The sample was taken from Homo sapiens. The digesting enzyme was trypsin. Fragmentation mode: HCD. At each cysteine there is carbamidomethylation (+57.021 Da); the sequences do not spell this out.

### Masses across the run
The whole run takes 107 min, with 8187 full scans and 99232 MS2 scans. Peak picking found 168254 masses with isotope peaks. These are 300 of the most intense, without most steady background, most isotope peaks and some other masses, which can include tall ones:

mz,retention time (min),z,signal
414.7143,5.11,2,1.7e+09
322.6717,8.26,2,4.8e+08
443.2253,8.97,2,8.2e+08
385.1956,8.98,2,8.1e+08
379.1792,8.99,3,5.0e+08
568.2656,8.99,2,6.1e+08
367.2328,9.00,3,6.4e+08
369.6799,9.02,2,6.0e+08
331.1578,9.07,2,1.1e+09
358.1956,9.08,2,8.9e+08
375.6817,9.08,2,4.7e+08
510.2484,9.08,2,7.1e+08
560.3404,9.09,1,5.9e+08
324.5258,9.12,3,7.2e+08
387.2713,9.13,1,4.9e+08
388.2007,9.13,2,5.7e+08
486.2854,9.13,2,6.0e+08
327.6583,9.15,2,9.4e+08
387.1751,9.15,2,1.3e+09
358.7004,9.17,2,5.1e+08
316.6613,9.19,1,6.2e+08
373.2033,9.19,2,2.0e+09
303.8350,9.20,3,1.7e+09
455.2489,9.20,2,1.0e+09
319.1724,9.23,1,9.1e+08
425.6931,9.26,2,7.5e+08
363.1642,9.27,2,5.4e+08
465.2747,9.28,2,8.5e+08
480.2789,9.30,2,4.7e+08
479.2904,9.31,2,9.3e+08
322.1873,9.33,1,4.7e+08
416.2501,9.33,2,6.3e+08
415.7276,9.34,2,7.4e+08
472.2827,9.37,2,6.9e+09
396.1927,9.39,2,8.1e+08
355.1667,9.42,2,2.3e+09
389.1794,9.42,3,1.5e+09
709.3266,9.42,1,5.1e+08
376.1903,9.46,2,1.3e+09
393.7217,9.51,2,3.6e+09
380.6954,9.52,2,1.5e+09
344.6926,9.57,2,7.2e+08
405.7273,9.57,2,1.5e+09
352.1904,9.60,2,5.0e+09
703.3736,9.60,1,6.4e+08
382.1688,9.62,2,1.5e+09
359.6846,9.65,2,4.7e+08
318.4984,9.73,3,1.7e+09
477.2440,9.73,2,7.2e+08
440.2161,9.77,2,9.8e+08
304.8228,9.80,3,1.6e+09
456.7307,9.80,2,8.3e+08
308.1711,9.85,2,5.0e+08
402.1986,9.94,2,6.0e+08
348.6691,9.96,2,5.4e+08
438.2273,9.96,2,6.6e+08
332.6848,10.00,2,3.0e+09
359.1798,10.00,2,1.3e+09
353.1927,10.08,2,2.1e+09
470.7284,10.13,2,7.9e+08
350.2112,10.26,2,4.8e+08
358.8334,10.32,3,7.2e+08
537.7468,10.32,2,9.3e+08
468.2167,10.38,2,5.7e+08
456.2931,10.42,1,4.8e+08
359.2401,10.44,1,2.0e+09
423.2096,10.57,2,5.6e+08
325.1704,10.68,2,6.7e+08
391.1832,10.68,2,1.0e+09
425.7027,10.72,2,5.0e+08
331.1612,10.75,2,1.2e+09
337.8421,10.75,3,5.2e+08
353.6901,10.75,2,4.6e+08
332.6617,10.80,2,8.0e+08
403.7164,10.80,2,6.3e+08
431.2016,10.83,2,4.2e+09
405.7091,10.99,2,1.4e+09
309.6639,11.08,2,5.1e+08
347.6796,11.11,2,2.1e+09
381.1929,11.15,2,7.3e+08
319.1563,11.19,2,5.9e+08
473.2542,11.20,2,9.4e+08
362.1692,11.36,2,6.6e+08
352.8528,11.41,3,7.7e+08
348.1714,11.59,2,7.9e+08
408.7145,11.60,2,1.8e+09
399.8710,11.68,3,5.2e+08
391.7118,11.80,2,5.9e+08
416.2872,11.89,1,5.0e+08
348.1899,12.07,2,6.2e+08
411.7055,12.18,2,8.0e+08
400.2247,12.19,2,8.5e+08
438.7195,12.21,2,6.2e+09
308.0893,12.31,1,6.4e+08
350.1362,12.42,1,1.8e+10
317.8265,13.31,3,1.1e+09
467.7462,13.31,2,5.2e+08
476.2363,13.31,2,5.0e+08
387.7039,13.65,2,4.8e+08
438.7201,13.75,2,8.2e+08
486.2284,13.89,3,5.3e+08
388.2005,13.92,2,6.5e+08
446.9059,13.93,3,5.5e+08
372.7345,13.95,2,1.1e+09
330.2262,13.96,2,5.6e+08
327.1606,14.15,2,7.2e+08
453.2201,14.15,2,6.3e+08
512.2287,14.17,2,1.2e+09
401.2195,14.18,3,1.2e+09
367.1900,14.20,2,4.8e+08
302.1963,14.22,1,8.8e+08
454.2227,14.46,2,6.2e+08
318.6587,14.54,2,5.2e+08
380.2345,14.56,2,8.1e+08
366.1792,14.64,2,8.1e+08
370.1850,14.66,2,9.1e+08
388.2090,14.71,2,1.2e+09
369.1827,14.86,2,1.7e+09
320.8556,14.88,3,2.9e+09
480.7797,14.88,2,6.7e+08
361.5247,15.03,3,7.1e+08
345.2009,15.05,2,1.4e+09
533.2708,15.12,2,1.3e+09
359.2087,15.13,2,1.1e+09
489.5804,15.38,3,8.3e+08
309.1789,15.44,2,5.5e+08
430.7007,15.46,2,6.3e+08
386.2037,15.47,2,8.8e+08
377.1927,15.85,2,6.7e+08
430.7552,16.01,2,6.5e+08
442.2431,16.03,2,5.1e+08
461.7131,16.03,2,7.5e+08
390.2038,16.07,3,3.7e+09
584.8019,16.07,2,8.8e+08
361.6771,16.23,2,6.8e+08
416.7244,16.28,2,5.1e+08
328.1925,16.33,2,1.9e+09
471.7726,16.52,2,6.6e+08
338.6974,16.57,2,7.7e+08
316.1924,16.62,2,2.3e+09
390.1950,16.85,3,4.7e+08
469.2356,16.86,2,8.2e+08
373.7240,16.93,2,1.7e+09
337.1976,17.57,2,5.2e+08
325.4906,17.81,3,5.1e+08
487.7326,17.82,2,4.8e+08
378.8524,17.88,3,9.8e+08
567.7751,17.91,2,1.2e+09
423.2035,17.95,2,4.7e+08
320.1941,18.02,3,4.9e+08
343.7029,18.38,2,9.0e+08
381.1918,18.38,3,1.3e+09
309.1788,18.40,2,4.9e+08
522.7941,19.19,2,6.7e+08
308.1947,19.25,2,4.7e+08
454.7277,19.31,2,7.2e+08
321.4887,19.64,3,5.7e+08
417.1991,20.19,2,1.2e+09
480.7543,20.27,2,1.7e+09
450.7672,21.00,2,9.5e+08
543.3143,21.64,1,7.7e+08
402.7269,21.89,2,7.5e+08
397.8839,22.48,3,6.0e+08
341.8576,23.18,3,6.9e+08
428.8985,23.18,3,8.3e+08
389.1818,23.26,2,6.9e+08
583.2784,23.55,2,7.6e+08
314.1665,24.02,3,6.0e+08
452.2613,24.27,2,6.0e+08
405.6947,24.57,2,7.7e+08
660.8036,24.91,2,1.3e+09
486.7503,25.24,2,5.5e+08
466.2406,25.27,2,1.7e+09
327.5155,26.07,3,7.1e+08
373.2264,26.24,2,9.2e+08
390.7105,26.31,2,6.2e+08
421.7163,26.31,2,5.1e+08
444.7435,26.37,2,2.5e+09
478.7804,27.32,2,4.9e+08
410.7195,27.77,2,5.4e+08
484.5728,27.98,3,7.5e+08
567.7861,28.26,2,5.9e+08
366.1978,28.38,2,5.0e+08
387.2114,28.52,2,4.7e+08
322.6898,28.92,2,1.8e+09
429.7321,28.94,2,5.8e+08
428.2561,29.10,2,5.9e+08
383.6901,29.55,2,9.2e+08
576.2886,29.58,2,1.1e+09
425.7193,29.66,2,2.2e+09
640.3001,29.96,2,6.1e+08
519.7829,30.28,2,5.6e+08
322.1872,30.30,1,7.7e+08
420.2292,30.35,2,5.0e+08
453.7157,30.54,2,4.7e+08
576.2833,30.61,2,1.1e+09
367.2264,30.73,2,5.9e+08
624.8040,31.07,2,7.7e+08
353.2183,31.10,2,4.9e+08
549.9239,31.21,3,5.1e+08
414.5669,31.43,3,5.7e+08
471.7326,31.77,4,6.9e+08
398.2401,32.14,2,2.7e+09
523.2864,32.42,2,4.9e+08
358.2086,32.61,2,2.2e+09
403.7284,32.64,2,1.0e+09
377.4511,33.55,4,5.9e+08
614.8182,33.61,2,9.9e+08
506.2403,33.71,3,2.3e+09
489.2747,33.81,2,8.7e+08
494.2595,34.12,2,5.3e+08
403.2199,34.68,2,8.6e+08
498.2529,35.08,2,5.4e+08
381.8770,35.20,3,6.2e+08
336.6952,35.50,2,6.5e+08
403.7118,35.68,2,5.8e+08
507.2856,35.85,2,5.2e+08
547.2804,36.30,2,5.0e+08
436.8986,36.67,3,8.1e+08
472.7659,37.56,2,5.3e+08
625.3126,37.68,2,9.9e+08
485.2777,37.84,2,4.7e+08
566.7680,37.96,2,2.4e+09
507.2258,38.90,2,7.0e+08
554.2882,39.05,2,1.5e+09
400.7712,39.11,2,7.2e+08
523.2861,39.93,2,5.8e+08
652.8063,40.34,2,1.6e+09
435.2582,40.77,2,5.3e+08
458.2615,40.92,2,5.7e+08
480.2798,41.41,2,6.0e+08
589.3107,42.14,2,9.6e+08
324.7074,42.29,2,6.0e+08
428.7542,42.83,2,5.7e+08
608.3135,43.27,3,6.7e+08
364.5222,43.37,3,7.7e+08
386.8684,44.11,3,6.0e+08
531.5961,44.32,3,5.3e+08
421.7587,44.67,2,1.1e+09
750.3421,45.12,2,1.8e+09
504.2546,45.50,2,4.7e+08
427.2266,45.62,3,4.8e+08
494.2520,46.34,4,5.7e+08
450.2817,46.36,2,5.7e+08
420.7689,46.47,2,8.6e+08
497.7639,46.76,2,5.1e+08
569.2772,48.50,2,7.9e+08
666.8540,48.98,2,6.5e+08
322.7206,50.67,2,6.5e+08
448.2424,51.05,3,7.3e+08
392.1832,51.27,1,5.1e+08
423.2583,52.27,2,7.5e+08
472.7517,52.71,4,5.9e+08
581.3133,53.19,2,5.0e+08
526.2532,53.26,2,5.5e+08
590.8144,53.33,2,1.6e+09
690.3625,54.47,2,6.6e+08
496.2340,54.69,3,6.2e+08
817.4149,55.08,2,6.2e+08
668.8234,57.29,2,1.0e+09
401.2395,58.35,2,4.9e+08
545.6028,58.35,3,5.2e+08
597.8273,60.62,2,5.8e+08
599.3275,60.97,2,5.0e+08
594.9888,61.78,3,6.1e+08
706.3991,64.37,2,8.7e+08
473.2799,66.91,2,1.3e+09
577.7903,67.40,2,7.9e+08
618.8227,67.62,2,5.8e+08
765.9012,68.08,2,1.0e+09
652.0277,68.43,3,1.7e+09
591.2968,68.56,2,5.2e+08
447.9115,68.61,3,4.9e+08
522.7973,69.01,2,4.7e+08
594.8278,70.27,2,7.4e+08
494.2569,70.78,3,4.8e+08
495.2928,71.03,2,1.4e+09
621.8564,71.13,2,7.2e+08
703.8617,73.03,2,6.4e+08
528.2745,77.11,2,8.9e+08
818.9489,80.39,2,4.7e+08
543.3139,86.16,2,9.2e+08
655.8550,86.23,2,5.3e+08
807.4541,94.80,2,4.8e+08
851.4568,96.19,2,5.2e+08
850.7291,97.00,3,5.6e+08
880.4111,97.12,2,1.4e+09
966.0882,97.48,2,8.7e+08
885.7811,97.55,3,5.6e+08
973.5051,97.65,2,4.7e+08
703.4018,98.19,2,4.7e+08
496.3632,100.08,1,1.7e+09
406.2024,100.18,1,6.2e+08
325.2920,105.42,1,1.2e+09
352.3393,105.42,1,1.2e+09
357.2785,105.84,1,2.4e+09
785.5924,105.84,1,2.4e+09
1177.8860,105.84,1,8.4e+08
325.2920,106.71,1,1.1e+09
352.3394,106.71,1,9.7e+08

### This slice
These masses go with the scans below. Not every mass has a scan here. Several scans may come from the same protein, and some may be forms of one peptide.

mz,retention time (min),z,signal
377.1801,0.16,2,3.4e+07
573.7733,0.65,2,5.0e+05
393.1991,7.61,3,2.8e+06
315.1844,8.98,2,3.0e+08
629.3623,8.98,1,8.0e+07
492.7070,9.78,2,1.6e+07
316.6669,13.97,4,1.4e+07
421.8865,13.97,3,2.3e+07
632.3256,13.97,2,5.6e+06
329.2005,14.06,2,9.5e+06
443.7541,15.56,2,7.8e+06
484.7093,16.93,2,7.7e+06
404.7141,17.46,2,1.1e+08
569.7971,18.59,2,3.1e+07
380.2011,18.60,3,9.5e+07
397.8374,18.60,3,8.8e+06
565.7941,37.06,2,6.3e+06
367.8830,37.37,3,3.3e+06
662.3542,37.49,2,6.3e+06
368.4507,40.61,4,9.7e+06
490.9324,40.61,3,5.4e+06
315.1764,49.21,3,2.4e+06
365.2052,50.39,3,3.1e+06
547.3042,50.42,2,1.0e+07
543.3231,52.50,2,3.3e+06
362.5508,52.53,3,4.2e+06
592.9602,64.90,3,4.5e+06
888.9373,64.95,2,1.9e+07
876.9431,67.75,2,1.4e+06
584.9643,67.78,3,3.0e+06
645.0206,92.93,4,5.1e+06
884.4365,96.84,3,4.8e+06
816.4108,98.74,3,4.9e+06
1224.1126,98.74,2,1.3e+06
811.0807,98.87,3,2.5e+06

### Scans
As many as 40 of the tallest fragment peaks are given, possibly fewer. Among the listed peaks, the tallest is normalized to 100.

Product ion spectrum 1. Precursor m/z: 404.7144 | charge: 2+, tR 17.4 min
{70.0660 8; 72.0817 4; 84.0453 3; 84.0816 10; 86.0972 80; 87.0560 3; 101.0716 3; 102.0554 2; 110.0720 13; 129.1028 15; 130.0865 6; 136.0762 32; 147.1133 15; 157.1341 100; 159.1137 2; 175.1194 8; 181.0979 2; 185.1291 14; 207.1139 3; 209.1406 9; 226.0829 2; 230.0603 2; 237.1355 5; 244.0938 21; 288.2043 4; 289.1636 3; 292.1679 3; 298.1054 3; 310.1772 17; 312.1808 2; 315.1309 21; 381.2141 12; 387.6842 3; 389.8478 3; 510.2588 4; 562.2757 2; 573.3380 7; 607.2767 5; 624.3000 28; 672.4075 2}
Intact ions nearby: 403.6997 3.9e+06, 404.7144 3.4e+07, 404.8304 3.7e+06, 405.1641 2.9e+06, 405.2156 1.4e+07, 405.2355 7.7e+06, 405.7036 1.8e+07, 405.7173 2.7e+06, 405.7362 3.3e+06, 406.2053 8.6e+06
First choice: AINEAYK, high, 99%
Peaks accounted for: {"y1": 147.1133, "y2": 310.1772, "y3": 381.2141, "y4": 510.2588, "y5": 624.3000, "b2": 185.1291, "y1-H2O": 129.1028, "y1-NH3": 130.0865, "y2-H2O": 292.1679, "y5-NH3": 607.2767, "a2": 157.1341, "int NE-H2O": 226.0829, "int NE": 244.0938, "int NEA": 315.1309, "imm(E-H2O)": 84.0453, "imm(K-NH3)": 84.0816, "imm(L/I)": 86.0972, "imm(N)": 87.0560, "imm(E)": 102.0554, "imm(Y)": 136.0762}

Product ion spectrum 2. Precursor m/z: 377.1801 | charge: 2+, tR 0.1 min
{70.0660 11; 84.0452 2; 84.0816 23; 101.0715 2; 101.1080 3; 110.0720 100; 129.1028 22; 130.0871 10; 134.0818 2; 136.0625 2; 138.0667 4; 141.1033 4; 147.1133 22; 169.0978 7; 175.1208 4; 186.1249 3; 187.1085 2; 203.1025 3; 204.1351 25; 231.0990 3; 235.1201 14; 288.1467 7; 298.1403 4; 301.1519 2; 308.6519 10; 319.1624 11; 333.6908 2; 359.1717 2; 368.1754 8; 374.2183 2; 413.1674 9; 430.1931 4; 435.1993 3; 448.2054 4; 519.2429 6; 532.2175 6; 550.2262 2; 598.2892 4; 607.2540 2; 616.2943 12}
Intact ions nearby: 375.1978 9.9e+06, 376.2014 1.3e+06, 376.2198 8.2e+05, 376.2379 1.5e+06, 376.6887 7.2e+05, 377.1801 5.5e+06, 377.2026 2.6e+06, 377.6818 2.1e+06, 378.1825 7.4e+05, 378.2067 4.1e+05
First choice: HPGDAEK, medium, 70% / HPDADAK, very low, 10%
Different peptides fit this precursor.
Peaks accounted for (top candidate): {"y1": 147.1133, "y5": 519.2429, "y6": 616.2943, "y6++": 308.6519, "b2": 235.1201, "b6": 607.2540, "y1-H2O": 129.1028, "y1-NH3": 130.0871, "y6-H2O": 598.2892, "precursor-H2O++": 368.1754, "imm(P)": 70.0660, "imm(E-H2O)": 84.0452, "imm(K-NH3)": 84.0816, "imm(K)": 101.1080, "imm(H)": 110.0720}

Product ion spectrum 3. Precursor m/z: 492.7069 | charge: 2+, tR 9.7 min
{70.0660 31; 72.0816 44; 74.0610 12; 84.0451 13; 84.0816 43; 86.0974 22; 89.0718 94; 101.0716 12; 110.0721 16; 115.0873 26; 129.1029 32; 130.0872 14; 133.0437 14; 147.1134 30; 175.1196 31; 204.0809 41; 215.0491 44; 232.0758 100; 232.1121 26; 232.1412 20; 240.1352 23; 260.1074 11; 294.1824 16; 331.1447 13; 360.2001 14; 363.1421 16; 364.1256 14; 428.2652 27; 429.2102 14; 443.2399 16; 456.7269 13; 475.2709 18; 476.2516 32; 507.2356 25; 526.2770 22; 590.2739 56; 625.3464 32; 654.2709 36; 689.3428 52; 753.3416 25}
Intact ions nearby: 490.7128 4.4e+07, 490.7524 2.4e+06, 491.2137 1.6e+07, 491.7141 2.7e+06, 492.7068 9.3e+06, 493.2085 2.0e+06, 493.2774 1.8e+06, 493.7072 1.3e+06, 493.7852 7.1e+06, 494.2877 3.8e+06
First choice: ACVM[Oxidation]M[Oxidation]QGR, high, 99%
Peaks accounted for: {"y1": 175.1196, "y2": 232.1412, "y3": 360.2001, "y4": 507.2356, "y5": 654.2709, "y6": 753.3416, "b2": 232.0758, "b3": 331.1447, "y4-CH4SO": 443.2399, "y5-CH4SO": 590.2739, "y6-CH4SO": 689.3428, "a2": 204.0809, "imm(V)": 72.0816, "imm(Q-NH3)": 84.0451, "imm(Q)": 101.0716, "imm(C(cam))": 133.0437}

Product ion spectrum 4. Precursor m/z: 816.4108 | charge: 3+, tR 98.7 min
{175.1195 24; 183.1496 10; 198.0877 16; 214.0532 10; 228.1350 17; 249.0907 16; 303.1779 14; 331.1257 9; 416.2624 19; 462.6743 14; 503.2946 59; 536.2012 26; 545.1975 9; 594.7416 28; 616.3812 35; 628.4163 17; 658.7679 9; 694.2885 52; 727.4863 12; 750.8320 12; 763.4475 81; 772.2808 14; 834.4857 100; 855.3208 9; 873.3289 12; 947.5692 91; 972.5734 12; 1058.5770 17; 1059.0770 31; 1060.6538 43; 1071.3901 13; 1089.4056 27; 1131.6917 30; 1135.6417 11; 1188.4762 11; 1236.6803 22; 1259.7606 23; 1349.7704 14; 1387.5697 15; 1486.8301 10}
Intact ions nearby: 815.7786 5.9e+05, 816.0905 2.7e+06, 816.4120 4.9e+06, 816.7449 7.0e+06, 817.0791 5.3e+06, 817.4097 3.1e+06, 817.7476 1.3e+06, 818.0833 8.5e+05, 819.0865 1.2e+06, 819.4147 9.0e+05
First choice: TM[Oxidation]ADSSYTSEVQAILAFLSLQR, high, 99%
Peaks accounted for: {"y1": 175.1195, "y2": 303.1779, "y3": 416.2624, "y4": 503.2946, "y5": 616.3812, "y6": 763.4475, "y7": 834.4857, "y8": 947.5692, "y9": 1060.6538, "y10": 1131.6917, "y11": 1259.7606, "b2": 249.0907, "b7": 772.2808, "b8": 873.3289, "b10": 1089.4056, "b11": 1188.4762, "b13": 1387.5697, "b8-H2O": 855.3208, "b10-H2O": 1071.3901, "int VQ": 228.1350}

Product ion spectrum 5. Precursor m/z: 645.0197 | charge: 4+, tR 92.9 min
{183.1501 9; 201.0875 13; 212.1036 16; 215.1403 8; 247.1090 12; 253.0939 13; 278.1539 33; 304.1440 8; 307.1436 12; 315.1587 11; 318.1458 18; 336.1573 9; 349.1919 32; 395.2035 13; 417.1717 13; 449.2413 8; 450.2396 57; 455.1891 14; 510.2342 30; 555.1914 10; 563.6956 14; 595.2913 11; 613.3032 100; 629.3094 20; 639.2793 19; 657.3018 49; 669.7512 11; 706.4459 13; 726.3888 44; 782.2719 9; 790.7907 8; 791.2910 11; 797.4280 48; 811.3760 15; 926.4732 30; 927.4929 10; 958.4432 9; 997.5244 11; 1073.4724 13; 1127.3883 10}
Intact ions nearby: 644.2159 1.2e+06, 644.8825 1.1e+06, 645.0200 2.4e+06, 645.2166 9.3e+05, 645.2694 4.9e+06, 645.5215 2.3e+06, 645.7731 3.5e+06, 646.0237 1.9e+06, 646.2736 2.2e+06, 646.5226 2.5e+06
First choice: GSIHDFPGFDPNQDAEALYTAMK and an iron(III) ion in place of three protons (+52.911 Da), position not fixed by the fragments, fairly high, 90%
Peaks accounted for: {"y2": 278.1539, "y3": 349.1919, "y4": 450.2396, "y5": 613.3032, "y6": 726.3888, "y7": 797.4280, "y8": 926.4732, "b4": 395.2035, "b5": 510.2342, "b6": 657.3018, "b8": 811.3760, "b9": 958.4432, "b10++": 563.6956, "b14++": 790.7907, "y5-H2O": 595.2913, "b14-NH3++": 782.2719, "a6": 629.3094, "int AE": 201.0875, "int PN": 212.1036, "int HD": 253.0939, "int YTA-H2O": 318.1458, "int YTA": 336.1573, "int ALYT": 449.2413, "int PNQD": 455.1891, "b14++ 13C": 791.2910}

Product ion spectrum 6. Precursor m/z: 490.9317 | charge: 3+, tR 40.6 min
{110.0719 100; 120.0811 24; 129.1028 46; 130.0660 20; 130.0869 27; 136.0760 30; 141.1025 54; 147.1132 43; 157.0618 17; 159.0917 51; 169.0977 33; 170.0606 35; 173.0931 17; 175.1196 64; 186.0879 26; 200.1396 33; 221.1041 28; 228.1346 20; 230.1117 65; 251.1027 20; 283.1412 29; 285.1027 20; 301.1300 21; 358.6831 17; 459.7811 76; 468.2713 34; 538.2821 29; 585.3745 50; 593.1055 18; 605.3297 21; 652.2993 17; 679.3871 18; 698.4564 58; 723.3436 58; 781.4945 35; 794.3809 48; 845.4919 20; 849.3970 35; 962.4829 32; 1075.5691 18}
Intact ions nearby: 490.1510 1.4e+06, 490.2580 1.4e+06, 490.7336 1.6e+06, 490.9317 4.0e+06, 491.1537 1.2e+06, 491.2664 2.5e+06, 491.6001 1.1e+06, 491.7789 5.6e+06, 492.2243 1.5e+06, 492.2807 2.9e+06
First choice: PANILLDEHGHVR, high, 99%
Peaks accounted for: {"y1": 175.1196, "y4": 468.2713, "y5": 605.3297, "y7": 849.3970, "y8": 962.4829, "y9": 1075.5691, "y9++": 538.2821, "b2": 169.0977, "b3": 283.1412, "y6-H2O++": 358.6831, "a2": 141.1025, "imm(H)": 110.0719}

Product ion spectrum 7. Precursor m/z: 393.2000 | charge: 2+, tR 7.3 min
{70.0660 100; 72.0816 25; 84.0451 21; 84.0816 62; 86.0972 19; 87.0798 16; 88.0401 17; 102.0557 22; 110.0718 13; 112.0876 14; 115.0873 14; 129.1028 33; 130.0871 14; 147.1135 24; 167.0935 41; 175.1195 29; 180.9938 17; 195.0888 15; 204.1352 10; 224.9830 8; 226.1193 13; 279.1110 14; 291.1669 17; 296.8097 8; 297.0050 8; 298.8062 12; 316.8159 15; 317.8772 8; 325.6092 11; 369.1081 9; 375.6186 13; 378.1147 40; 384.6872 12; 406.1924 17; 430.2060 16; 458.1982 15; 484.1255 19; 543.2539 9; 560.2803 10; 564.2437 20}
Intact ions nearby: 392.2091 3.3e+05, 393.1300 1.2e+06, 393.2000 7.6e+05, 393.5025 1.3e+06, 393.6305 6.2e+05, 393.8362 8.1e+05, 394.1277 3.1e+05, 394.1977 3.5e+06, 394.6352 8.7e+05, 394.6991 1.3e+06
First choice: PQNQNGK, fairly high, 90%
Peaks accounted for: {"y1": 147.1135, "y2": 204.1352, "y5": 560.2803, "b2": 226.1193, "y1-H2O": 129.1028, "y1-NH3": 130.0871, "y5-NH3": 543.2539, "b5-H2O": 564.2437, "precursor-NH3++": 384.6872, "imm(P)": 70.0660, "imm(Q-NH3)": 84.0451, "imm(K-NH3)": 84.0816}

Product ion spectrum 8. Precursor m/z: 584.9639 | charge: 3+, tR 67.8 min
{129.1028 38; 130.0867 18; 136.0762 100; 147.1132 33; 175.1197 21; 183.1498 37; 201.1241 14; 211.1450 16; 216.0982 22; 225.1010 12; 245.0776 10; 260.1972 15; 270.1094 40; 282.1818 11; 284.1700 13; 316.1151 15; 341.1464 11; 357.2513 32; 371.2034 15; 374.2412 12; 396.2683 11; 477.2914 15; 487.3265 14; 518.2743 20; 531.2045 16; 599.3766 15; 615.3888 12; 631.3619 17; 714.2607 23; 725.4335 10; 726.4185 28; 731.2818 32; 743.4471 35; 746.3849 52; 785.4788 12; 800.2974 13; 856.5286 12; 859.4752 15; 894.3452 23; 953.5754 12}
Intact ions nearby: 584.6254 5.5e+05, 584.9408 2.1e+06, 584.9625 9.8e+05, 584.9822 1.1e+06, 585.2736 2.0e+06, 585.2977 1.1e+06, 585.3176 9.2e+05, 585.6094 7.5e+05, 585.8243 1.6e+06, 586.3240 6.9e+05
First choice: SQDEAPGDPIQQLNLK, high, 99%
Peaks accounted for: {"y1": 147.1132, "y2": 260.1972, "y3": 374.2412, "y4": 487.3265, "y5": 615.3888, "y6": 743.4471, "y7": 856.5286, "y8": 953.5754, "y8++": 477.2914, "b2": 216.0982, "b5": 531.2045, "b8": 800.2974, "y1-H2O": 129.1028, "y1-NH3": 130.0867, "y6-NH3": 726.4185, "int PGD": 270.1094, "int DEA": 316.1151, "int APGD": 341.1464}
Probably mixed in: KDDEENYLDLFSHK (3+), giving y2 284.1700, y3 371.2034, y4 518.2743, y5 631.3619, b6 731.2818, y6 746.3849, y7 859.4752, b7 894.3452

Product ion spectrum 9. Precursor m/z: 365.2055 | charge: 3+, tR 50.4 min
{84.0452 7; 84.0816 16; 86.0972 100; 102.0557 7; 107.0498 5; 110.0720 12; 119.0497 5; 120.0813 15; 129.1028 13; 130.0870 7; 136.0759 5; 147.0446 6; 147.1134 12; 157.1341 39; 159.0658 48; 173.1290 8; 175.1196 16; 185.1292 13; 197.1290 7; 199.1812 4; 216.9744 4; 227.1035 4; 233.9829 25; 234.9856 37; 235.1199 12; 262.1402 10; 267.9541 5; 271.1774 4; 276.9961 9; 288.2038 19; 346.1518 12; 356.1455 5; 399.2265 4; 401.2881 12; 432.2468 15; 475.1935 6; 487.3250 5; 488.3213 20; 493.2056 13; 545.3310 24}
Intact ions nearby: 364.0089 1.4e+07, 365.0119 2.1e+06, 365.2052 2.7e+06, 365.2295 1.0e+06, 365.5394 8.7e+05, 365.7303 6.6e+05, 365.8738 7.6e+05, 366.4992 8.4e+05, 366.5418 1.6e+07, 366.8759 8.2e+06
First choice: HPEELSLLR, high, 99%
Peaks accounted for: {"y1": 175.1196, "y2": 288.2038, "y3": 401.2881, "y4": 488.3213, "b2": 235.1199, "b4": 493.2056, "y2-NH3": 271.1774, "b3-H2O": 346.1518, "b4-H2O": 475.1935, "int PEE": 356.1455, "imm(E-H2O)": 84.0452, "imm(L/I)": 86.0972, "imm(E)": 102.0557, "imm(H)": 110.0720}

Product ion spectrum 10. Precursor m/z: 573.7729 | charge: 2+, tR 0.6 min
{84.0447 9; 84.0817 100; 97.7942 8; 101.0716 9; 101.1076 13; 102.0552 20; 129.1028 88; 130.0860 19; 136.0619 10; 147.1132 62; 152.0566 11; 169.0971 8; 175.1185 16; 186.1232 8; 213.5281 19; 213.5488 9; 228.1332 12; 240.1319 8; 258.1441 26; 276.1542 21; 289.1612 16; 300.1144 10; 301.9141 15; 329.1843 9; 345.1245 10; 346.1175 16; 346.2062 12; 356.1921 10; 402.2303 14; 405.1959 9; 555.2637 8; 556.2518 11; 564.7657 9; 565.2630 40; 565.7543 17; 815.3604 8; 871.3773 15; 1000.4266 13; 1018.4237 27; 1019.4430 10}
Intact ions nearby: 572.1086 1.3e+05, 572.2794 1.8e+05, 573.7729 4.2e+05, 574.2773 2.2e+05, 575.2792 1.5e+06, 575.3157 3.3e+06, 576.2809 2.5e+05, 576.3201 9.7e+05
First choice: KGEQNGQEEK, high, 99%
Peaks accounted for: {"y1": 147.1132, "y2": 276.1542, "y3": 405.1959, "b2": 186.1232, "b8": 871.3773, "b9": 1000.4266, "y1-H2O": 129.1028, "y1-NH3": 130.0860, "y2-H2O": 258.1441, "y7-NH3": 815.3604, "b2-NH3": 169.0971, "a1": 101.1076, "precursor-H2O++": 564.7657, "precursor-NH3++": 565.2630, "imm(E-H2O)": 84.0447, "imm(K-NH3)": 84.0817, "imm(Q)": 101.0716, "imm(E)": 102.0552}

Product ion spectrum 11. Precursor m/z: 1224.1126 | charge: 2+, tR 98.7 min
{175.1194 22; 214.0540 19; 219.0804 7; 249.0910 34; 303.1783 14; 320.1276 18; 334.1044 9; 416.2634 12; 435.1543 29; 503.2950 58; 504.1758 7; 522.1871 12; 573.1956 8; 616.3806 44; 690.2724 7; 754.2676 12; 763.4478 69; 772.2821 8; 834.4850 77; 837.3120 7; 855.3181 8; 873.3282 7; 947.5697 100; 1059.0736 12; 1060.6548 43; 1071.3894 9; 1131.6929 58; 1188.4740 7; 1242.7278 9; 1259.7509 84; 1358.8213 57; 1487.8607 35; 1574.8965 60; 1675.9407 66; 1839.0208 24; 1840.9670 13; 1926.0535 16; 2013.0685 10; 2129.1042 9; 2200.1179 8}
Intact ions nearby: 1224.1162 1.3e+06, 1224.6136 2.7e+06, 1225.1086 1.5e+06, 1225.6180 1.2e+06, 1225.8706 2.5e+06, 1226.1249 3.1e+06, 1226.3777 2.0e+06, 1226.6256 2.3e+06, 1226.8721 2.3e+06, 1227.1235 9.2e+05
The same neutral mass as scan 4, at another charge and at about the same time. Recurring here: that scan's y4, y5, y6, y7, y8, y9, y10 and y11.
First choice: TM[Oxidation]ADSSYTSEVQAILAFLSLQR, high, 99%
Peaks accounted for: {"y1": 175.1194, "y2": 303.1783, "y3": 416.2634, "y4": 503.2950, "y5": 616.3806, "y6": 763.4478, "y7": 834.4850, "y8": 947.5697, "y9": 1060.6548, "y10": 1131.6929, "y11": 1259.7509, "y12": 1358.8213, "y13": 1487.8607, "y14": 1574.8965, "y15": 1675.9407, "y16": 1839.0208, "y17": 1926.0535, "y18": 2013.0685, "b2": 249.0910, "b3": 320.1276, "b4": 435.1543, "b5": 522.1871, "b7": 772.2821, "b8": 873.3282, "b11": 1188.4740, "y11-NH3": 1242.7278, "b5-H2O": 504.1758, "b7-H2O": 754.2676, "b8-H2O": 855.3181, "b10-H2O": 1071.3894, "int M[Oxidation]A": 219.0804}

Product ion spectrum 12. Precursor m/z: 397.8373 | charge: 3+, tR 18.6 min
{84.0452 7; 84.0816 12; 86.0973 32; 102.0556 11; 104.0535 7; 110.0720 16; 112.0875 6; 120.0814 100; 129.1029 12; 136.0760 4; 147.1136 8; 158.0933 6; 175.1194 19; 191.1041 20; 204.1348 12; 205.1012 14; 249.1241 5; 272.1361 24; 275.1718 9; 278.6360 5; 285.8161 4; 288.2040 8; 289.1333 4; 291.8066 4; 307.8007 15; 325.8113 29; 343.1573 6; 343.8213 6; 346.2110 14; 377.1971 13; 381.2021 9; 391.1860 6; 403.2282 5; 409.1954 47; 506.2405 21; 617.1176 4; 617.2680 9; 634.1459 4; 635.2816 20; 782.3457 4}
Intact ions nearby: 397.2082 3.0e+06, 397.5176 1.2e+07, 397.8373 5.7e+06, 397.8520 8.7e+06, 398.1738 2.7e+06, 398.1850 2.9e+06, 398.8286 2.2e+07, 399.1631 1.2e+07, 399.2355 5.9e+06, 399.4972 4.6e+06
First choice: ANHEEVLAAGK with an iron(III) ion in place of three protons (+52.911 Da) (unlocalised), medium, 75%
Peaks accounted for: {"y1": 147.1136, "y2": 204.1348, "y3": 275.1718, "y4": 346.2110, "b5": 634.1459, "y1-H2O": 129.1029, "b5-NH3": 617.1176, "a2": 158.0933, "imm(E-H2O)": 84.0452, "imm(K-NH3)": 84.0816, "imm(L/I)": 86.0973, "imm(E)": 102.0556, "imm(H)": 110.0720}

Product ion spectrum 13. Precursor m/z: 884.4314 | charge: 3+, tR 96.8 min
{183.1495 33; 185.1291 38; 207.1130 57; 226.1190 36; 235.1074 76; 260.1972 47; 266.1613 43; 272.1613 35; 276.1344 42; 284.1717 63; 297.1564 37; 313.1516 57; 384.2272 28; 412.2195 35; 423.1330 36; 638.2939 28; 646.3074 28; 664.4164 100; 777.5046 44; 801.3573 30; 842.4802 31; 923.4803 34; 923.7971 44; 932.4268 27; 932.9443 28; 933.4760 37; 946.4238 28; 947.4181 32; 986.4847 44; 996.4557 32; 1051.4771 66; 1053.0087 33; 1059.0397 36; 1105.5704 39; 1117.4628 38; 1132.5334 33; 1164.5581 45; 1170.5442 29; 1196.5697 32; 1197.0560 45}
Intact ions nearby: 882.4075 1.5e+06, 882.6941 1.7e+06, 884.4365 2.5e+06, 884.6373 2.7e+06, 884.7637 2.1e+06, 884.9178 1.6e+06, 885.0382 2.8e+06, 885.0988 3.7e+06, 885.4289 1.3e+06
First choice: DFCLNHLEEARPLVEFYEEIK, low, 60%
Peaks accounted for: {"y2": 260.1972, "b3": 423.1330, "b19++": 1196.5697, "a2": 235.1074}

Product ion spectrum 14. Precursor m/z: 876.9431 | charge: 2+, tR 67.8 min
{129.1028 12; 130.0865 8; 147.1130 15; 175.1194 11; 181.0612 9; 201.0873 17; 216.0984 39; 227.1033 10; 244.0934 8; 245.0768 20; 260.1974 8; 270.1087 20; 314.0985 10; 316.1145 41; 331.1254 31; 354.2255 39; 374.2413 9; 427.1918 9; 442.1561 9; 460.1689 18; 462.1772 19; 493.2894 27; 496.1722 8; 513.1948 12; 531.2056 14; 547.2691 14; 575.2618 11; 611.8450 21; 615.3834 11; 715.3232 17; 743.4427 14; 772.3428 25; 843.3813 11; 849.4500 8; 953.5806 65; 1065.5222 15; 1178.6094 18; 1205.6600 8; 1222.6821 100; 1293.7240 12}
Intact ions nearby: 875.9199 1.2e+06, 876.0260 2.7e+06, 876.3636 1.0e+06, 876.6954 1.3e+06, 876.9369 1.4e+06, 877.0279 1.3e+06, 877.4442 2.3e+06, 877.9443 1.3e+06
The same neutral mass as scan 8, at another charge and at about the same time. The peaks in common include scan 8's b2, b5, y1, y2, y3, y5, y6 and y8.
First choice: SQDEAPGDPIQQLNLK, high, 99%
Peaks accounted for: {"y1": 147.1130, "y2": 260.1974, "y3": 374.2413, "y5": 615.3834, "y6": 743.4427, "y8": 953.5806, "y11": 1222.6821, "y11++": 611.8450, "y12": 1293.7240, "b2": 216.0984, "b3": 331.1254, "b4": 460.1689, "b5": 531.2056, "y1-H2O": 129.1028, "y1-NH3": 130.0865, "y11-NH3": 1205.6600, "b3-NH3": 314.0985, "b4-H2O": 442.1561, "b5-H2O": 513.1948, "int EA": 201.0873, "int QD": 244.0934, "int DE": 245.0768, "int PGD": 270.1087, "int DEA": 316.1145}

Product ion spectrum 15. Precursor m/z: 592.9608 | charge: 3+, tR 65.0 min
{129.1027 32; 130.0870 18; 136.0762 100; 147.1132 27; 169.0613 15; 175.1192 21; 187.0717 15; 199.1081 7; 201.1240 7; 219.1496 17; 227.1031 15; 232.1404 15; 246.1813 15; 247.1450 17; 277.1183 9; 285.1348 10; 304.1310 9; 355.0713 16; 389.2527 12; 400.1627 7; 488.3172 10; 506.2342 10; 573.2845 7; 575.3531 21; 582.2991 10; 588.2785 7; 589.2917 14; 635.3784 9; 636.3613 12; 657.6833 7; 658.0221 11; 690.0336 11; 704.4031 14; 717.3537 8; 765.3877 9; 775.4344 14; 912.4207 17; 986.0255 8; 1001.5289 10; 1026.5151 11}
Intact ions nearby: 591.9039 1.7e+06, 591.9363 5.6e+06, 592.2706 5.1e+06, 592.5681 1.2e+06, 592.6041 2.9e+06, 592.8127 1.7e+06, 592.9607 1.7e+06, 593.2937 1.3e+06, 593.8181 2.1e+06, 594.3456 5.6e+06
First choice: VFVGEEDPEAESVTLR, high, 99%
Peaks accounted for: {"y1": 175.1192, "y3": 389.2527, "y4": 488.3172, "y5": 575.3531, "y6": 704.4031, "y7": 775.4344, "y9": 1001.5289, "b2": 247.1450, "a2": 219.1496}

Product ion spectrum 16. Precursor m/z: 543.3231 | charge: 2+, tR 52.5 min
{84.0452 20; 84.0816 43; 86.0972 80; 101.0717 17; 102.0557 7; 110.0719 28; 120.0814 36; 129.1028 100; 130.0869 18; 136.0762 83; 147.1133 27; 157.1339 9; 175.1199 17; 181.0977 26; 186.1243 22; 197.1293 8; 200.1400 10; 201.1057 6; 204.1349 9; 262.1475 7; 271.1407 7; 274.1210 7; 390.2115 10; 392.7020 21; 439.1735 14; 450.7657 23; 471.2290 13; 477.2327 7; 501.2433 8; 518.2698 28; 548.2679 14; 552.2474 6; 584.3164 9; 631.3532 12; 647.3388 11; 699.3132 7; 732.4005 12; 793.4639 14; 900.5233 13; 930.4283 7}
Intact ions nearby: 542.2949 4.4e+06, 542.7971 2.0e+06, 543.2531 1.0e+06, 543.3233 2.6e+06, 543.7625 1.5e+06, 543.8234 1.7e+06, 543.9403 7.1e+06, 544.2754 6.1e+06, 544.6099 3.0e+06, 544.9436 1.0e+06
First choice: GKPMELIIGK, fairly high, 90%
Peaks accounted for: {"y1": 147.1133, "y2": 204.1349, "y8": 900.5233, "y8++": 450.7657, "b2": 186.1243, "y1-H2O": 129.1028, "y1-NH3": 130.0869, "int PMEL": 471.2290, "int PMELI": 584.3164, "imm(E-H2O)": 84.0452, "imm(K-NH3)": 84.0816, "imm(L/I)": 86.0972, "imm(E)": 102.0557}

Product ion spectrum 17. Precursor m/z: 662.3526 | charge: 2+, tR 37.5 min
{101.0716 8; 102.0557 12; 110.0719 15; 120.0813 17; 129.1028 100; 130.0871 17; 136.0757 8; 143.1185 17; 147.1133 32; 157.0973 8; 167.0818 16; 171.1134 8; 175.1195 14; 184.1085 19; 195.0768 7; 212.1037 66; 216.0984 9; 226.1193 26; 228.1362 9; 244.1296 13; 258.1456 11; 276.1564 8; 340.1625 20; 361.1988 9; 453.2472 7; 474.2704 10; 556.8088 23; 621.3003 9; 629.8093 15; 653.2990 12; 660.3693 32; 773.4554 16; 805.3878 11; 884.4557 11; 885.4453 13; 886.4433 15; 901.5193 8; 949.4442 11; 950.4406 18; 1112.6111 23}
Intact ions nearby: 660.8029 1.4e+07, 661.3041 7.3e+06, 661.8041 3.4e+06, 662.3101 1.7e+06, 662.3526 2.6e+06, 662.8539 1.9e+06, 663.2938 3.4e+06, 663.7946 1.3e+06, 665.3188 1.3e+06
First choice: PNPNQISVNNVK, high, 99%
Peaks accounted for: {"y1": 147.1133, "y4": 474.2704, "y6": 660.3693, "y7": 773.4554, "y8": 901.5193, "y10": 1112.6111, "y10++": 556.8088, "b2": 212.1037, "y1-H2O": 129.1028, "y1-NH3": 130.0871, "b2-NH3": 195.0768, "a2": 184.1085, "int PNQ": 340.1625, "int PNQI": 453.2472, "imm(Q)": 101.0716}

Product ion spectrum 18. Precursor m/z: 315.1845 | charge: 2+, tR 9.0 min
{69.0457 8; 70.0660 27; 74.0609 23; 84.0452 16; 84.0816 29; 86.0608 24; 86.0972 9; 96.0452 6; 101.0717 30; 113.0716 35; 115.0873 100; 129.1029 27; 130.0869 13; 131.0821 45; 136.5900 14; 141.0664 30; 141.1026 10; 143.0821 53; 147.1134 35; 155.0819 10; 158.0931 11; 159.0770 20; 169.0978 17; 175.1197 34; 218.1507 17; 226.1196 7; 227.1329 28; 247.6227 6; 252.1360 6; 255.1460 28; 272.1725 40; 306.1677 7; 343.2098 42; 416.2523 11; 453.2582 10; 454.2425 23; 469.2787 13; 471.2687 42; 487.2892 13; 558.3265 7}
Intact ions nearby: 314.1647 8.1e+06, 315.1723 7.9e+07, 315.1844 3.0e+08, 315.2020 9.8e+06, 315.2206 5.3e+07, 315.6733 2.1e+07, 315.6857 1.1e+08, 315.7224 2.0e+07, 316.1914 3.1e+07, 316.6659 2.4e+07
First choice: AAATPAK, fairly high, 95%
Peaks accounted for: {"y1": 147.1134, "y2": 218.1507, "y4": 416.2523, "y5": 487.2892, "y6": 558.3265, "b2": 143.0821, "y1-H2O": 129.1029, "y1-NH3": 130.0869, "y5-H2O": 469.2787, "a2": 115.0873, "imm(P)": 70.0660, "imm(T)": 74.0609, "imm(K-NH3)": 84.0816}

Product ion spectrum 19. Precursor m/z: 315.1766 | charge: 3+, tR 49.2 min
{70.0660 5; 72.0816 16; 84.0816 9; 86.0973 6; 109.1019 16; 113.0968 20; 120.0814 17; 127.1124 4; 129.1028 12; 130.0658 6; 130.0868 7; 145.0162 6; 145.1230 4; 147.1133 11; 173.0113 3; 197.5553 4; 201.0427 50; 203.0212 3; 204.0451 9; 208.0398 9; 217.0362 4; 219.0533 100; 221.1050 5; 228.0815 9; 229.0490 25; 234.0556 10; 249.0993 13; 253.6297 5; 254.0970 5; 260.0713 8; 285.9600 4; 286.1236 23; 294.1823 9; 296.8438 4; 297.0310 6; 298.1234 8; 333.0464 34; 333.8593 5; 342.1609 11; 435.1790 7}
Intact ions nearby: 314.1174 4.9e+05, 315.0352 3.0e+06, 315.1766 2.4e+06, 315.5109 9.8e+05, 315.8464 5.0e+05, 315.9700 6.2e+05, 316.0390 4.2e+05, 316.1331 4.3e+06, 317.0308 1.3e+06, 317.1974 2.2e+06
First choice: QHWVVFK, fairly high, 90%
Peaks accounted for: {"y1": 147.1133, "y2": 294.1823, "y1-H2O": 129.1028, "y1-NH3": 130.0868, "b2-NH3": 249.0993, "b3-NH3": 435.1790, "imm(V)": 72.0816, "imm(K-NH3)": 84.0816, "imm(F)": 120.0814}

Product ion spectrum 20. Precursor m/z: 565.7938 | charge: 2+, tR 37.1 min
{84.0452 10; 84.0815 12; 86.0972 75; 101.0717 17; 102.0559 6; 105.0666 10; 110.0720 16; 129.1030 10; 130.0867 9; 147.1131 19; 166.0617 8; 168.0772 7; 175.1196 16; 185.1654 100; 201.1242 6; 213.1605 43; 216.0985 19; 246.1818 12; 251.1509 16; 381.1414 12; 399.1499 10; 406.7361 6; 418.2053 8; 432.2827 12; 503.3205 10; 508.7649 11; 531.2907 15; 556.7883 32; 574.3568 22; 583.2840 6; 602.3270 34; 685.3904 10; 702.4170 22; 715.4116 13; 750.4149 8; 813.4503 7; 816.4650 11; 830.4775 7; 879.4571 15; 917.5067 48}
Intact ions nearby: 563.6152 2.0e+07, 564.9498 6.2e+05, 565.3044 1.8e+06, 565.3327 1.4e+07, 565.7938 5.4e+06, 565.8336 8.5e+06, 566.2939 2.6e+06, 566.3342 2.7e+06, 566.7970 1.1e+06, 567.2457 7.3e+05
First choice: QGETLALNER, high, 99%
Peaks accounted for: {"y1": 175.1196, "y3": 418.2053, "y4": 531.2907, "y5": 602.3270, "y6": 715.4116, "y7": 816.4650, "b2-H2O": 168.0772, "b4-NH3": 399.1499, "a1": 101.0717, "precursor-H2O++": 556.7883, "imm(E-H2O)": 84.0452, "imm(L/I)": 86.0972, "imm(E)": 102.0559}
Probably mixed in: VLSQQAASVVK (2+), giving y1 147.1131, b2 213.1605, y2 246.1818, y4 432.2827, y5 503.3205, y6 574.3568, y7 702.4170, y8 830.4775, y9 917.5067

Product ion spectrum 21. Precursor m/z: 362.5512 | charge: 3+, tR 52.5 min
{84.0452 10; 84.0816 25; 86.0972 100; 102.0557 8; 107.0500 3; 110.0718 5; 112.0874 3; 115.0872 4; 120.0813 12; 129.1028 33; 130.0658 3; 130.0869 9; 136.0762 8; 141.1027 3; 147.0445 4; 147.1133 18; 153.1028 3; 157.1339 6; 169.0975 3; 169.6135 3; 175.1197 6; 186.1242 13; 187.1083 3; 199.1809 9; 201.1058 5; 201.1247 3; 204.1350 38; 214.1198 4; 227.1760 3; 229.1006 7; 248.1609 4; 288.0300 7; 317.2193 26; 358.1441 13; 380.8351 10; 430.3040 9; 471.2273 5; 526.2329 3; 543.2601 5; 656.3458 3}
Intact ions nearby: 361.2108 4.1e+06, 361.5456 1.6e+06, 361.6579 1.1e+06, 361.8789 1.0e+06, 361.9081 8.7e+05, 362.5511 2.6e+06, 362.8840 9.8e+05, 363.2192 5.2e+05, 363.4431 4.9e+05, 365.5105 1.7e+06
The same neutral mass as scan 16, at another charge and at about the same time. Recurring here: scan 16's b2, y1 and y2.
First choice: GKPMELIIGK, high, 99%
Peaks accounted for: {"y1": 147.1133, "y2": 204.1350, "y3": 317.2193, "y4": 430.3040, "b2": 186.1242, "b5": 543.2601, "b6": 656.3458, "y1-H2O": 129.1028, "y1-NH3": 130.0869, "y2-NH3": 187.1083, "b2-NH3": 169.0975, "b5-NH3": 526.2329, "int LI-CO": 199.1809, "int PM-CO": 201.1058, "int LI": 227.1760, "int PM": 229.1006, "int PME": 358.1441, "int PMEL": 471.2273, "imm(E-H2O)": 84.0452, "imm(K-NH3)": 84.0816, "imm(L/I)": 86.0972, "imm(E)": 102.0557}

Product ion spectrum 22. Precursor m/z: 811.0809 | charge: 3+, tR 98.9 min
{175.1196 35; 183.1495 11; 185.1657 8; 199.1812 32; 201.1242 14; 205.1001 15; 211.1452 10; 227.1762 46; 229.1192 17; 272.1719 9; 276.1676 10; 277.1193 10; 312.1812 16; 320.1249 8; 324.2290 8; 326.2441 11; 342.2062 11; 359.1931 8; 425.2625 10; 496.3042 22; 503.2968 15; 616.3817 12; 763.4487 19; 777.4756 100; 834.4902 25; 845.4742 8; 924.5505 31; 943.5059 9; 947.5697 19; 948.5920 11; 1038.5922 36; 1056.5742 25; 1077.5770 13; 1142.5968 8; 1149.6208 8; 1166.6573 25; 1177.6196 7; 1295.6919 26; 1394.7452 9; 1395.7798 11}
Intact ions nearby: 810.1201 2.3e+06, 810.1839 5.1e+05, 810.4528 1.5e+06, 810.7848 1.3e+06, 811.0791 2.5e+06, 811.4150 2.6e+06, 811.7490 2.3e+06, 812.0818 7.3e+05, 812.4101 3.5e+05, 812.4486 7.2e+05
Compared with scan 4, this peptide measures about 15.99 Da lighter. Recurring here: scan 4's y1, y4, y5, y6, y7 and y8.
First choice: TMADSSYTSEVQAILAFLSLQR, fairly high, 90%
Peaks accounted for: {"y1": 175.1196, "y4": 503.2968, "y5": 616.3817, "y6": 763.4487, "y7": 834.4902, "y8": 947.5697, "a2": 205.1001}

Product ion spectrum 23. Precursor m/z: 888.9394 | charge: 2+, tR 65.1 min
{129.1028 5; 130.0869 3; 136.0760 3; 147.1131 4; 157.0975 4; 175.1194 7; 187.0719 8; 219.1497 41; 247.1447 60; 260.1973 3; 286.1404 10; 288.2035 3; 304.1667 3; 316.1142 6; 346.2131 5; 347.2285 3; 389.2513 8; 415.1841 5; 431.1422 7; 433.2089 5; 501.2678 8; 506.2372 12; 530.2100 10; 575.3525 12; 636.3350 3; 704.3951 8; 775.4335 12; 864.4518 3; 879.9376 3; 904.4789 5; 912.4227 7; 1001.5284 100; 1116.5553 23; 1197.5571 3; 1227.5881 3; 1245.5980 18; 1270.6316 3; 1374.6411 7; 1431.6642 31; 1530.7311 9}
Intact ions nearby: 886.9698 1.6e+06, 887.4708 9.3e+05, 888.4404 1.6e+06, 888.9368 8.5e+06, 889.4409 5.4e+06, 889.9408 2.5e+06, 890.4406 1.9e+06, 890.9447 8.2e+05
Same neutral mass as scan 15, at another charge and at about the same time. The peaks in common include scan 15's b2, y1, y3, y5, y6, y7 and y9.
First choice: VFVGEEDPEAESVTLR, high, 99%
Peaks accounted for: {"y1": 175.1194, "y2": 288.2035, "y3": 389.2513, "y5": 575.3525, "y6": 704.3951, "y7": 775.4335, "y8": 904.4789, "y9": 1001.5284, "y9++": 501.2678, "y10": 1116.5553, "y11": 1245.5980, "y12": 1374.6411, "y13": 1431.6642, "y14": 1530.7311, "b2": 247.1447, "b3": 346.2131, "y11-H2O": 1227.5881, "a2": 219.1497, "precursor-H2O++": 879.9376, "int VG-CO": 129.1028, "int VG": 157.0975, "int GE": 187.0719, "int VGE": 286.1404, "int FVG": 304.1667, "int GEE": 316.1142, "int VGEE": 415.1841, "int GEED": 431.1422, "int FVGE": 433.2089}

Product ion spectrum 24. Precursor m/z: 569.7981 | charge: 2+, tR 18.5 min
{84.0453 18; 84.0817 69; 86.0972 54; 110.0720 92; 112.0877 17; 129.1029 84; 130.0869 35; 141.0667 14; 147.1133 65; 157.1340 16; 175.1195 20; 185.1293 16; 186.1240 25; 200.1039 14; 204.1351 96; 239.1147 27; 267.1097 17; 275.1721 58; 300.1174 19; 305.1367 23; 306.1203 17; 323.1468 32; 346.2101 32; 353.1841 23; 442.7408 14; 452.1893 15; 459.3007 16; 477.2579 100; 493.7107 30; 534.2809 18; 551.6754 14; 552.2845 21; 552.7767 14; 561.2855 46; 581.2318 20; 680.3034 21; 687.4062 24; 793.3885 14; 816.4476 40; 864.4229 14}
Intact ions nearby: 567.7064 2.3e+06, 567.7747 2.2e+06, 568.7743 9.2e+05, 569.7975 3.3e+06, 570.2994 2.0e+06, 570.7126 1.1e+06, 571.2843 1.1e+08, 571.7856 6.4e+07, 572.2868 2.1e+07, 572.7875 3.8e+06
First choice: ANHEEVLAAGK, high, 99%
Peaks accounted for: {"y1": 147.1133, "y2": 204.1351, "y3": 275.1721, "y4": 346.2101, "y7": 687.4062, "y8": 816.4476, "y9++": 477.2579, "y10++": 534.2809, "b3": 323.1468, "b4": 452.1893, "b5": 581.2318, "b6": 680.3034, "b7": 793.3885, "b8": 864.4229, "y1-H2O": 129.1029, "y1-NH3": 130.0869, "y2-H2O": 186.1240, "b3-H2O": 305.1367, "b3-NH3": 306.1203, "precursor-NH3++": 561.2855, "int LA-CO": 157.1340, "int LA": 185.1293, "int AAG": 200.1039, "int HE-CO": 239.1147, "int HE": 267.1097, "imm(E-H2O)": 84.0453, "imm(K-NH3)": 84.0817, "imm(L/I)": 86.0972, "imm(H)": 110.0720}

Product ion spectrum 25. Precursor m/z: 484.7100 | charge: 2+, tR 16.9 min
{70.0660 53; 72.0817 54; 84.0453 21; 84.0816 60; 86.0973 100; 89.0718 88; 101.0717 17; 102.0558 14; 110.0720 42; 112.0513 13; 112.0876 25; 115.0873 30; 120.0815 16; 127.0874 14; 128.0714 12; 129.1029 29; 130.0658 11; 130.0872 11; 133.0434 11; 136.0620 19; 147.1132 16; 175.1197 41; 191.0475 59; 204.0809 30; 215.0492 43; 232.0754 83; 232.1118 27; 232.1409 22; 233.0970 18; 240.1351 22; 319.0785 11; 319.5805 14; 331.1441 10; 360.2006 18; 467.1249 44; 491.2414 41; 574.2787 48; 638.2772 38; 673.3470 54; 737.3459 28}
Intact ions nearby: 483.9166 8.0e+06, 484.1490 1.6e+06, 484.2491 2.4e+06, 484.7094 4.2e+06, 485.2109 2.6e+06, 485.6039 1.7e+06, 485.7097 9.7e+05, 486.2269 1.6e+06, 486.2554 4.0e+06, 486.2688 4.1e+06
Compared with scan 3, this peptide measures about 15.99 Da lighter. Recurring here: scan 3's b2, b3, y1, y2 and y3. Shifted by that mass: scan 3's y4 to 491.2414, y5 to 638.2772, y6 to 737.3459.
First choice: ACVM[Oxidation]MQGR, fairly high, 95%
Peaks accounted for: {"y1": 175.1197, "y2": 232.1409, "y3": 360.2006, "y4": 491.2414, "y5": 638.2772, "y6": 737.3459, "b2": 232.0754, "b3": 331.1441, "y5-CH4SO": 574.2787, "y6-CH4SO": 673.3470, "a2": 204.0809, "imm(V)": 72.0817, "imm(Q-NH3)": 84.0453, "imm(Q)": 101.0717, "imm(R-NH3)": 112.0876, "imm(C(cam))": 133.0434}

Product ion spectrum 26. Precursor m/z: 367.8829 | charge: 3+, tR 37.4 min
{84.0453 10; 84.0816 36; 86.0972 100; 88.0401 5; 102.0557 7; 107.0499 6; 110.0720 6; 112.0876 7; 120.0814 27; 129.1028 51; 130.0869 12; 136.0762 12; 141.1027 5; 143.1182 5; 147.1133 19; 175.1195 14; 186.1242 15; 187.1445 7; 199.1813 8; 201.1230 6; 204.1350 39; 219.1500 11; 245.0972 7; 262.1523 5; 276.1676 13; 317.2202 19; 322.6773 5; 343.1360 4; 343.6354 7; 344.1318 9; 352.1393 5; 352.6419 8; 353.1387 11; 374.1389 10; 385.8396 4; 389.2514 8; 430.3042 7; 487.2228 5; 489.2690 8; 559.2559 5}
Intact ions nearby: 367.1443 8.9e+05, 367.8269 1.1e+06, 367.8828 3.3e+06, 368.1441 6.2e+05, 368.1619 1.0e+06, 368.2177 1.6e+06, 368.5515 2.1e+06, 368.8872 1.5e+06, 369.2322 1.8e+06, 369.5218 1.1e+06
Against scan 21, this peptide measures about 16.00 Da heavier. Shared peaks include scan 21's b2, y1, y2, y3 and y4. Shifted by that mass: scan 21's b5 to 559.2559.
First choice: GKPM[Oxidation]ELIIGK, high, 99%
Peaks accounted for: {"y1": 147.1133, "y2": 204.1350, "y3": 317.2202, "y4": 430.3042, "b2": 186.1242, "b5": 559.2559, "y1-H2O": 129.1028, "y1-NH3": 130.0869, "int PM[Oxidation]E": 374.1389, "int PM[Oxidation]EL": 487.2228, "imm(E-H2O)": 84.0453, "imm(K-NH3)": 84.0816, "imm(L/I)": 86.0972, "imm(E)": 102.0557}

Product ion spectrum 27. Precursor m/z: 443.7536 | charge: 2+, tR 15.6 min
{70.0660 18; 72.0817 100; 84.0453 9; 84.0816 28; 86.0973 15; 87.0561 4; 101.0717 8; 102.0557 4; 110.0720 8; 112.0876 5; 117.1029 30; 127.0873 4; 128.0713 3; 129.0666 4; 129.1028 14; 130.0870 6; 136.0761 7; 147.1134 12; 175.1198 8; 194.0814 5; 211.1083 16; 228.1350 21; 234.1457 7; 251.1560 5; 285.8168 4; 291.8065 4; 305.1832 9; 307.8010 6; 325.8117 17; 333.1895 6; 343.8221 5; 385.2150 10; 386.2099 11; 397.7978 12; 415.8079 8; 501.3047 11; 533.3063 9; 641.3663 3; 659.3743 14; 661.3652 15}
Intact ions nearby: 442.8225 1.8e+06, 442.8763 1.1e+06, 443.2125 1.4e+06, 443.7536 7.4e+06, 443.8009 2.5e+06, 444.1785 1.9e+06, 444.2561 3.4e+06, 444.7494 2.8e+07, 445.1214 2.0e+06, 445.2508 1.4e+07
First choice: VQGTPVASK, high, 99%
Peaks accounted for: {"y1": 147.1134, "y2": 234.1457, "y3": 305.1832, "y5": 501.3047, "y5++": 251.1560, "y7": 659.3743, "b2": 228.1350, "y1-H2O": 129.1028, "y1-NH3": 130.0870, "y7-H2O": 641.3663, "y8-H2O++": 385.2150, "b2-NH3": 211.1083, "imm(P)": 70.0660, "imm(V)": 72.0817, "imm(Q-NH3)": 84.0453, "imm(K-NH3)": 84.0816, "imm(Q)": 101.0717}

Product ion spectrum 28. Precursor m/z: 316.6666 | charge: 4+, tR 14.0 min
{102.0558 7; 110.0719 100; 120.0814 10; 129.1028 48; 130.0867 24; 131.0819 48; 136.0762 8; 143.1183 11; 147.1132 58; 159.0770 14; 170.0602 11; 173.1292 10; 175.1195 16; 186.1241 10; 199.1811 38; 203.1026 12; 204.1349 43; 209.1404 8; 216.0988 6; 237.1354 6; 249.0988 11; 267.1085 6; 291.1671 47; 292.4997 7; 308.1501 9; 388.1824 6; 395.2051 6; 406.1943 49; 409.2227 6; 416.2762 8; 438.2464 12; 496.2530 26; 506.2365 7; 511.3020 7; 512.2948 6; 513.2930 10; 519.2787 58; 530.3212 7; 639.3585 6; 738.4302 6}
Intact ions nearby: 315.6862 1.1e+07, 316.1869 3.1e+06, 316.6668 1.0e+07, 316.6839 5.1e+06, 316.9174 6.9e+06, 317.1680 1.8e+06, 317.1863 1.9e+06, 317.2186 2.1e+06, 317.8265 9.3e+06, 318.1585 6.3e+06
First choice: SATEHVQGHLGK, high, 99%
Peaks accounted for: {"y1": 147.1132, "y2": 204.1349, "y5": 511.3020, "y6": 639.3585, "y7": 738.4302, "y8++": 438.2464, "y8+++": 292.4997, "b2": 159.0770, "y1-H2O": 129.1028, "y1-NH3": 130.0867, "y2-H2O": 186.1241, "a2": 131.0819, "int HV-CO": 209.1404, "int HV": 237.1354, "int EH-H2O": 249.0988, "int EH": 267.1085, "imm(E)": 102.0558, "imm(H)": 110.0719}

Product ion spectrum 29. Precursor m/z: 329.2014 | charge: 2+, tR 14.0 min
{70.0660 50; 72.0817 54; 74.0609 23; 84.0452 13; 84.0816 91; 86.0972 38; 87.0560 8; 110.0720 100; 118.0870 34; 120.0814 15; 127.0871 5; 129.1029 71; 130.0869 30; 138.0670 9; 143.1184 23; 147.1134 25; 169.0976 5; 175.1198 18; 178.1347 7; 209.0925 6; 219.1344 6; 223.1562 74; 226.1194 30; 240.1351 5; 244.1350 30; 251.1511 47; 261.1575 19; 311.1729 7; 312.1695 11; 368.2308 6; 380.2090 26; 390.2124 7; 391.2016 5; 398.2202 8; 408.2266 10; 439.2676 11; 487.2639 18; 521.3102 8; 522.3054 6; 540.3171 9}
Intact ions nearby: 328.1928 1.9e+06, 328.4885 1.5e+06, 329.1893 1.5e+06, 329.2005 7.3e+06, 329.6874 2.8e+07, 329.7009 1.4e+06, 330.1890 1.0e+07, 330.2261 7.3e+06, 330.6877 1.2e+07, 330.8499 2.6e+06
First choice: KPAAATV, low, 55%
Peaks accounted for: {"y1": 118.0870, "y2": 219.1344, "b4": 368.2308, "b5": 439.2676, "b6": 540.3171, "b6-H2O": 522.3054, "imm(P)": 70.0660, "imm(V)": 72.0817, "imm(T)": 74.0609, "imm(K-NH3)": 84.0816}

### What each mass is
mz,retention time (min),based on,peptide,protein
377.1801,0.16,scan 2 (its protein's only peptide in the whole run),HPGDAEK (uncertain),"DOCK3, if the peptide is right (rests on one peptide)"
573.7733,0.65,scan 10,KGEQNGQEEK,SMAD3
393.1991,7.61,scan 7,PQNQNGK,NCL
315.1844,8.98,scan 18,AAATPAK,NCL
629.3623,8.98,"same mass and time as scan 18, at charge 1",AAATPAK,NCL
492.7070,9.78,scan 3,ACVM[Oxidation]M[Oxidation]QGR,PNP
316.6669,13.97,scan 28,SATEHVQGHLGK,GRK2
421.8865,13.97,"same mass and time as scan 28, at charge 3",SATEHVQGHLGK,GRK2
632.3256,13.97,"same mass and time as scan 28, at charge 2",SATEHVQGHLGK,GRK2
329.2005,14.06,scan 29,KPAAATV (uncertain),"H1-2, if the peptide is right"
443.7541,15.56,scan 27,VQGTPVASK,DIMT1
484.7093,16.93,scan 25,ACVM[Oxidation]MQGR,PNP
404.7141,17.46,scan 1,AINEAYK,ANXA6
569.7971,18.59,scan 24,ANHEEVLAAGK,PNP
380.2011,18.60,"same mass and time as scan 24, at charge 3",ANHEEVLAAGK,PNP
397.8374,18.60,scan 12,ANHEEVLAAGK with an iron(III) ion in place of three protons (+52.911 Da); the site is not settled (uncertain),"PNP, if the peptide is right"
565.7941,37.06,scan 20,QGETLALNER,GRK2 (or a close relative)
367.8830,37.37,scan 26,GKPM[Oxidation]ELIIGK,AIP
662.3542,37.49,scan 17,PNPNQISVNNVK,MTA1
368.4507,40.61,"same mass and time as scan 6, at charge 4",PANILLDEHGHVR,GRK2
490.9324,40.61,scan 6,PANILLDEHGHVR,GRK2
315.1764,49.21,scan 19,QHWVVFK,FERMT3
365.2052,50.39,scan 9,HPEELSLLR,FERMT3
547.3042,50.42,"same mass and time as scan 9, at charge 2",HPEELSLLR,FERMT3
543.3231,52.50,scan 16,GKPMELIIGK,AIP
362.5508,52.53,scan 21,GKPMELIIGK,AIP
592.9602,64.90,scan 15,VFVGEEDPEAESVTLR,FERMT3
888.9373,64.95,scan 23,VFVGEEDPEAESVTLR,FERMT3
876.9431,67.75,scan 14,SQDEAPGDPIQQLNLK,FERMT3
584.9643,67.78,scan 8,SQDEAPGDPIQQLNLK,FERMT3
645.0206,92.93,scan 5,GSIHDFPGFDPNQDAEALYTAMK with an iron(III) ion in place of three protons (+52.911 Da); the site is not settled,ANXA6
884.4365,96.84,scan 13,DFCLNHLEEARPLVEFYEEIK (uncertain),"GRK2, if the peptide is right"
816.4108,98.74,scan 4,TM[Oxidation]ADSSYTSEVQAILAFLSLQR,FERMT3
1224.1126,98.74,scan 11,TM[Oxidation]ADSSYTSEVQAILAFLSLQR,FERMT3
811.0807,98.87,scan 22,TMADSSYTSEVQAILAFLSLQR,FERMT3

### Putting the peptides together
- Scans 1 and 5: 2 peptides of Annexin A6 (ANXA6, P08133). These scans cover residues 12-34 and 472-478 of its 673 residues.
- Scans 3, 24 and 25: 2 peptides of Purine nucleoside phosphorylase (PNP, P00491). These scans cover residues 77-84 and 255-265 of its 289 residues. Scan 12 may belong here too.
- Scans 4, 8, 9, 11, 14, 15, 19, 22 and 23: 5 peptides of Fermitin family homolog 3 (FERMT3, Q86UX7). These scans cover residues 20-35, 135-143, 375-381, 390-405 and 460-481 of its 667 residues.
- Scans 6, 20 and 28: 3 peptides of Beta-adrenergic receptor kinase 1 (GRK2, P25098). These scans cover residues 127-138, 231-240 and 320-332 of its 689 residues. 1 of the peptides could also come from a close relative. Scan 13 may belong here too.
- Scans 7 and 18: 2 peptides of Nucleolin (NCL, P19338). These scans cover residues 89-95 and 515-521 of its 710 residues.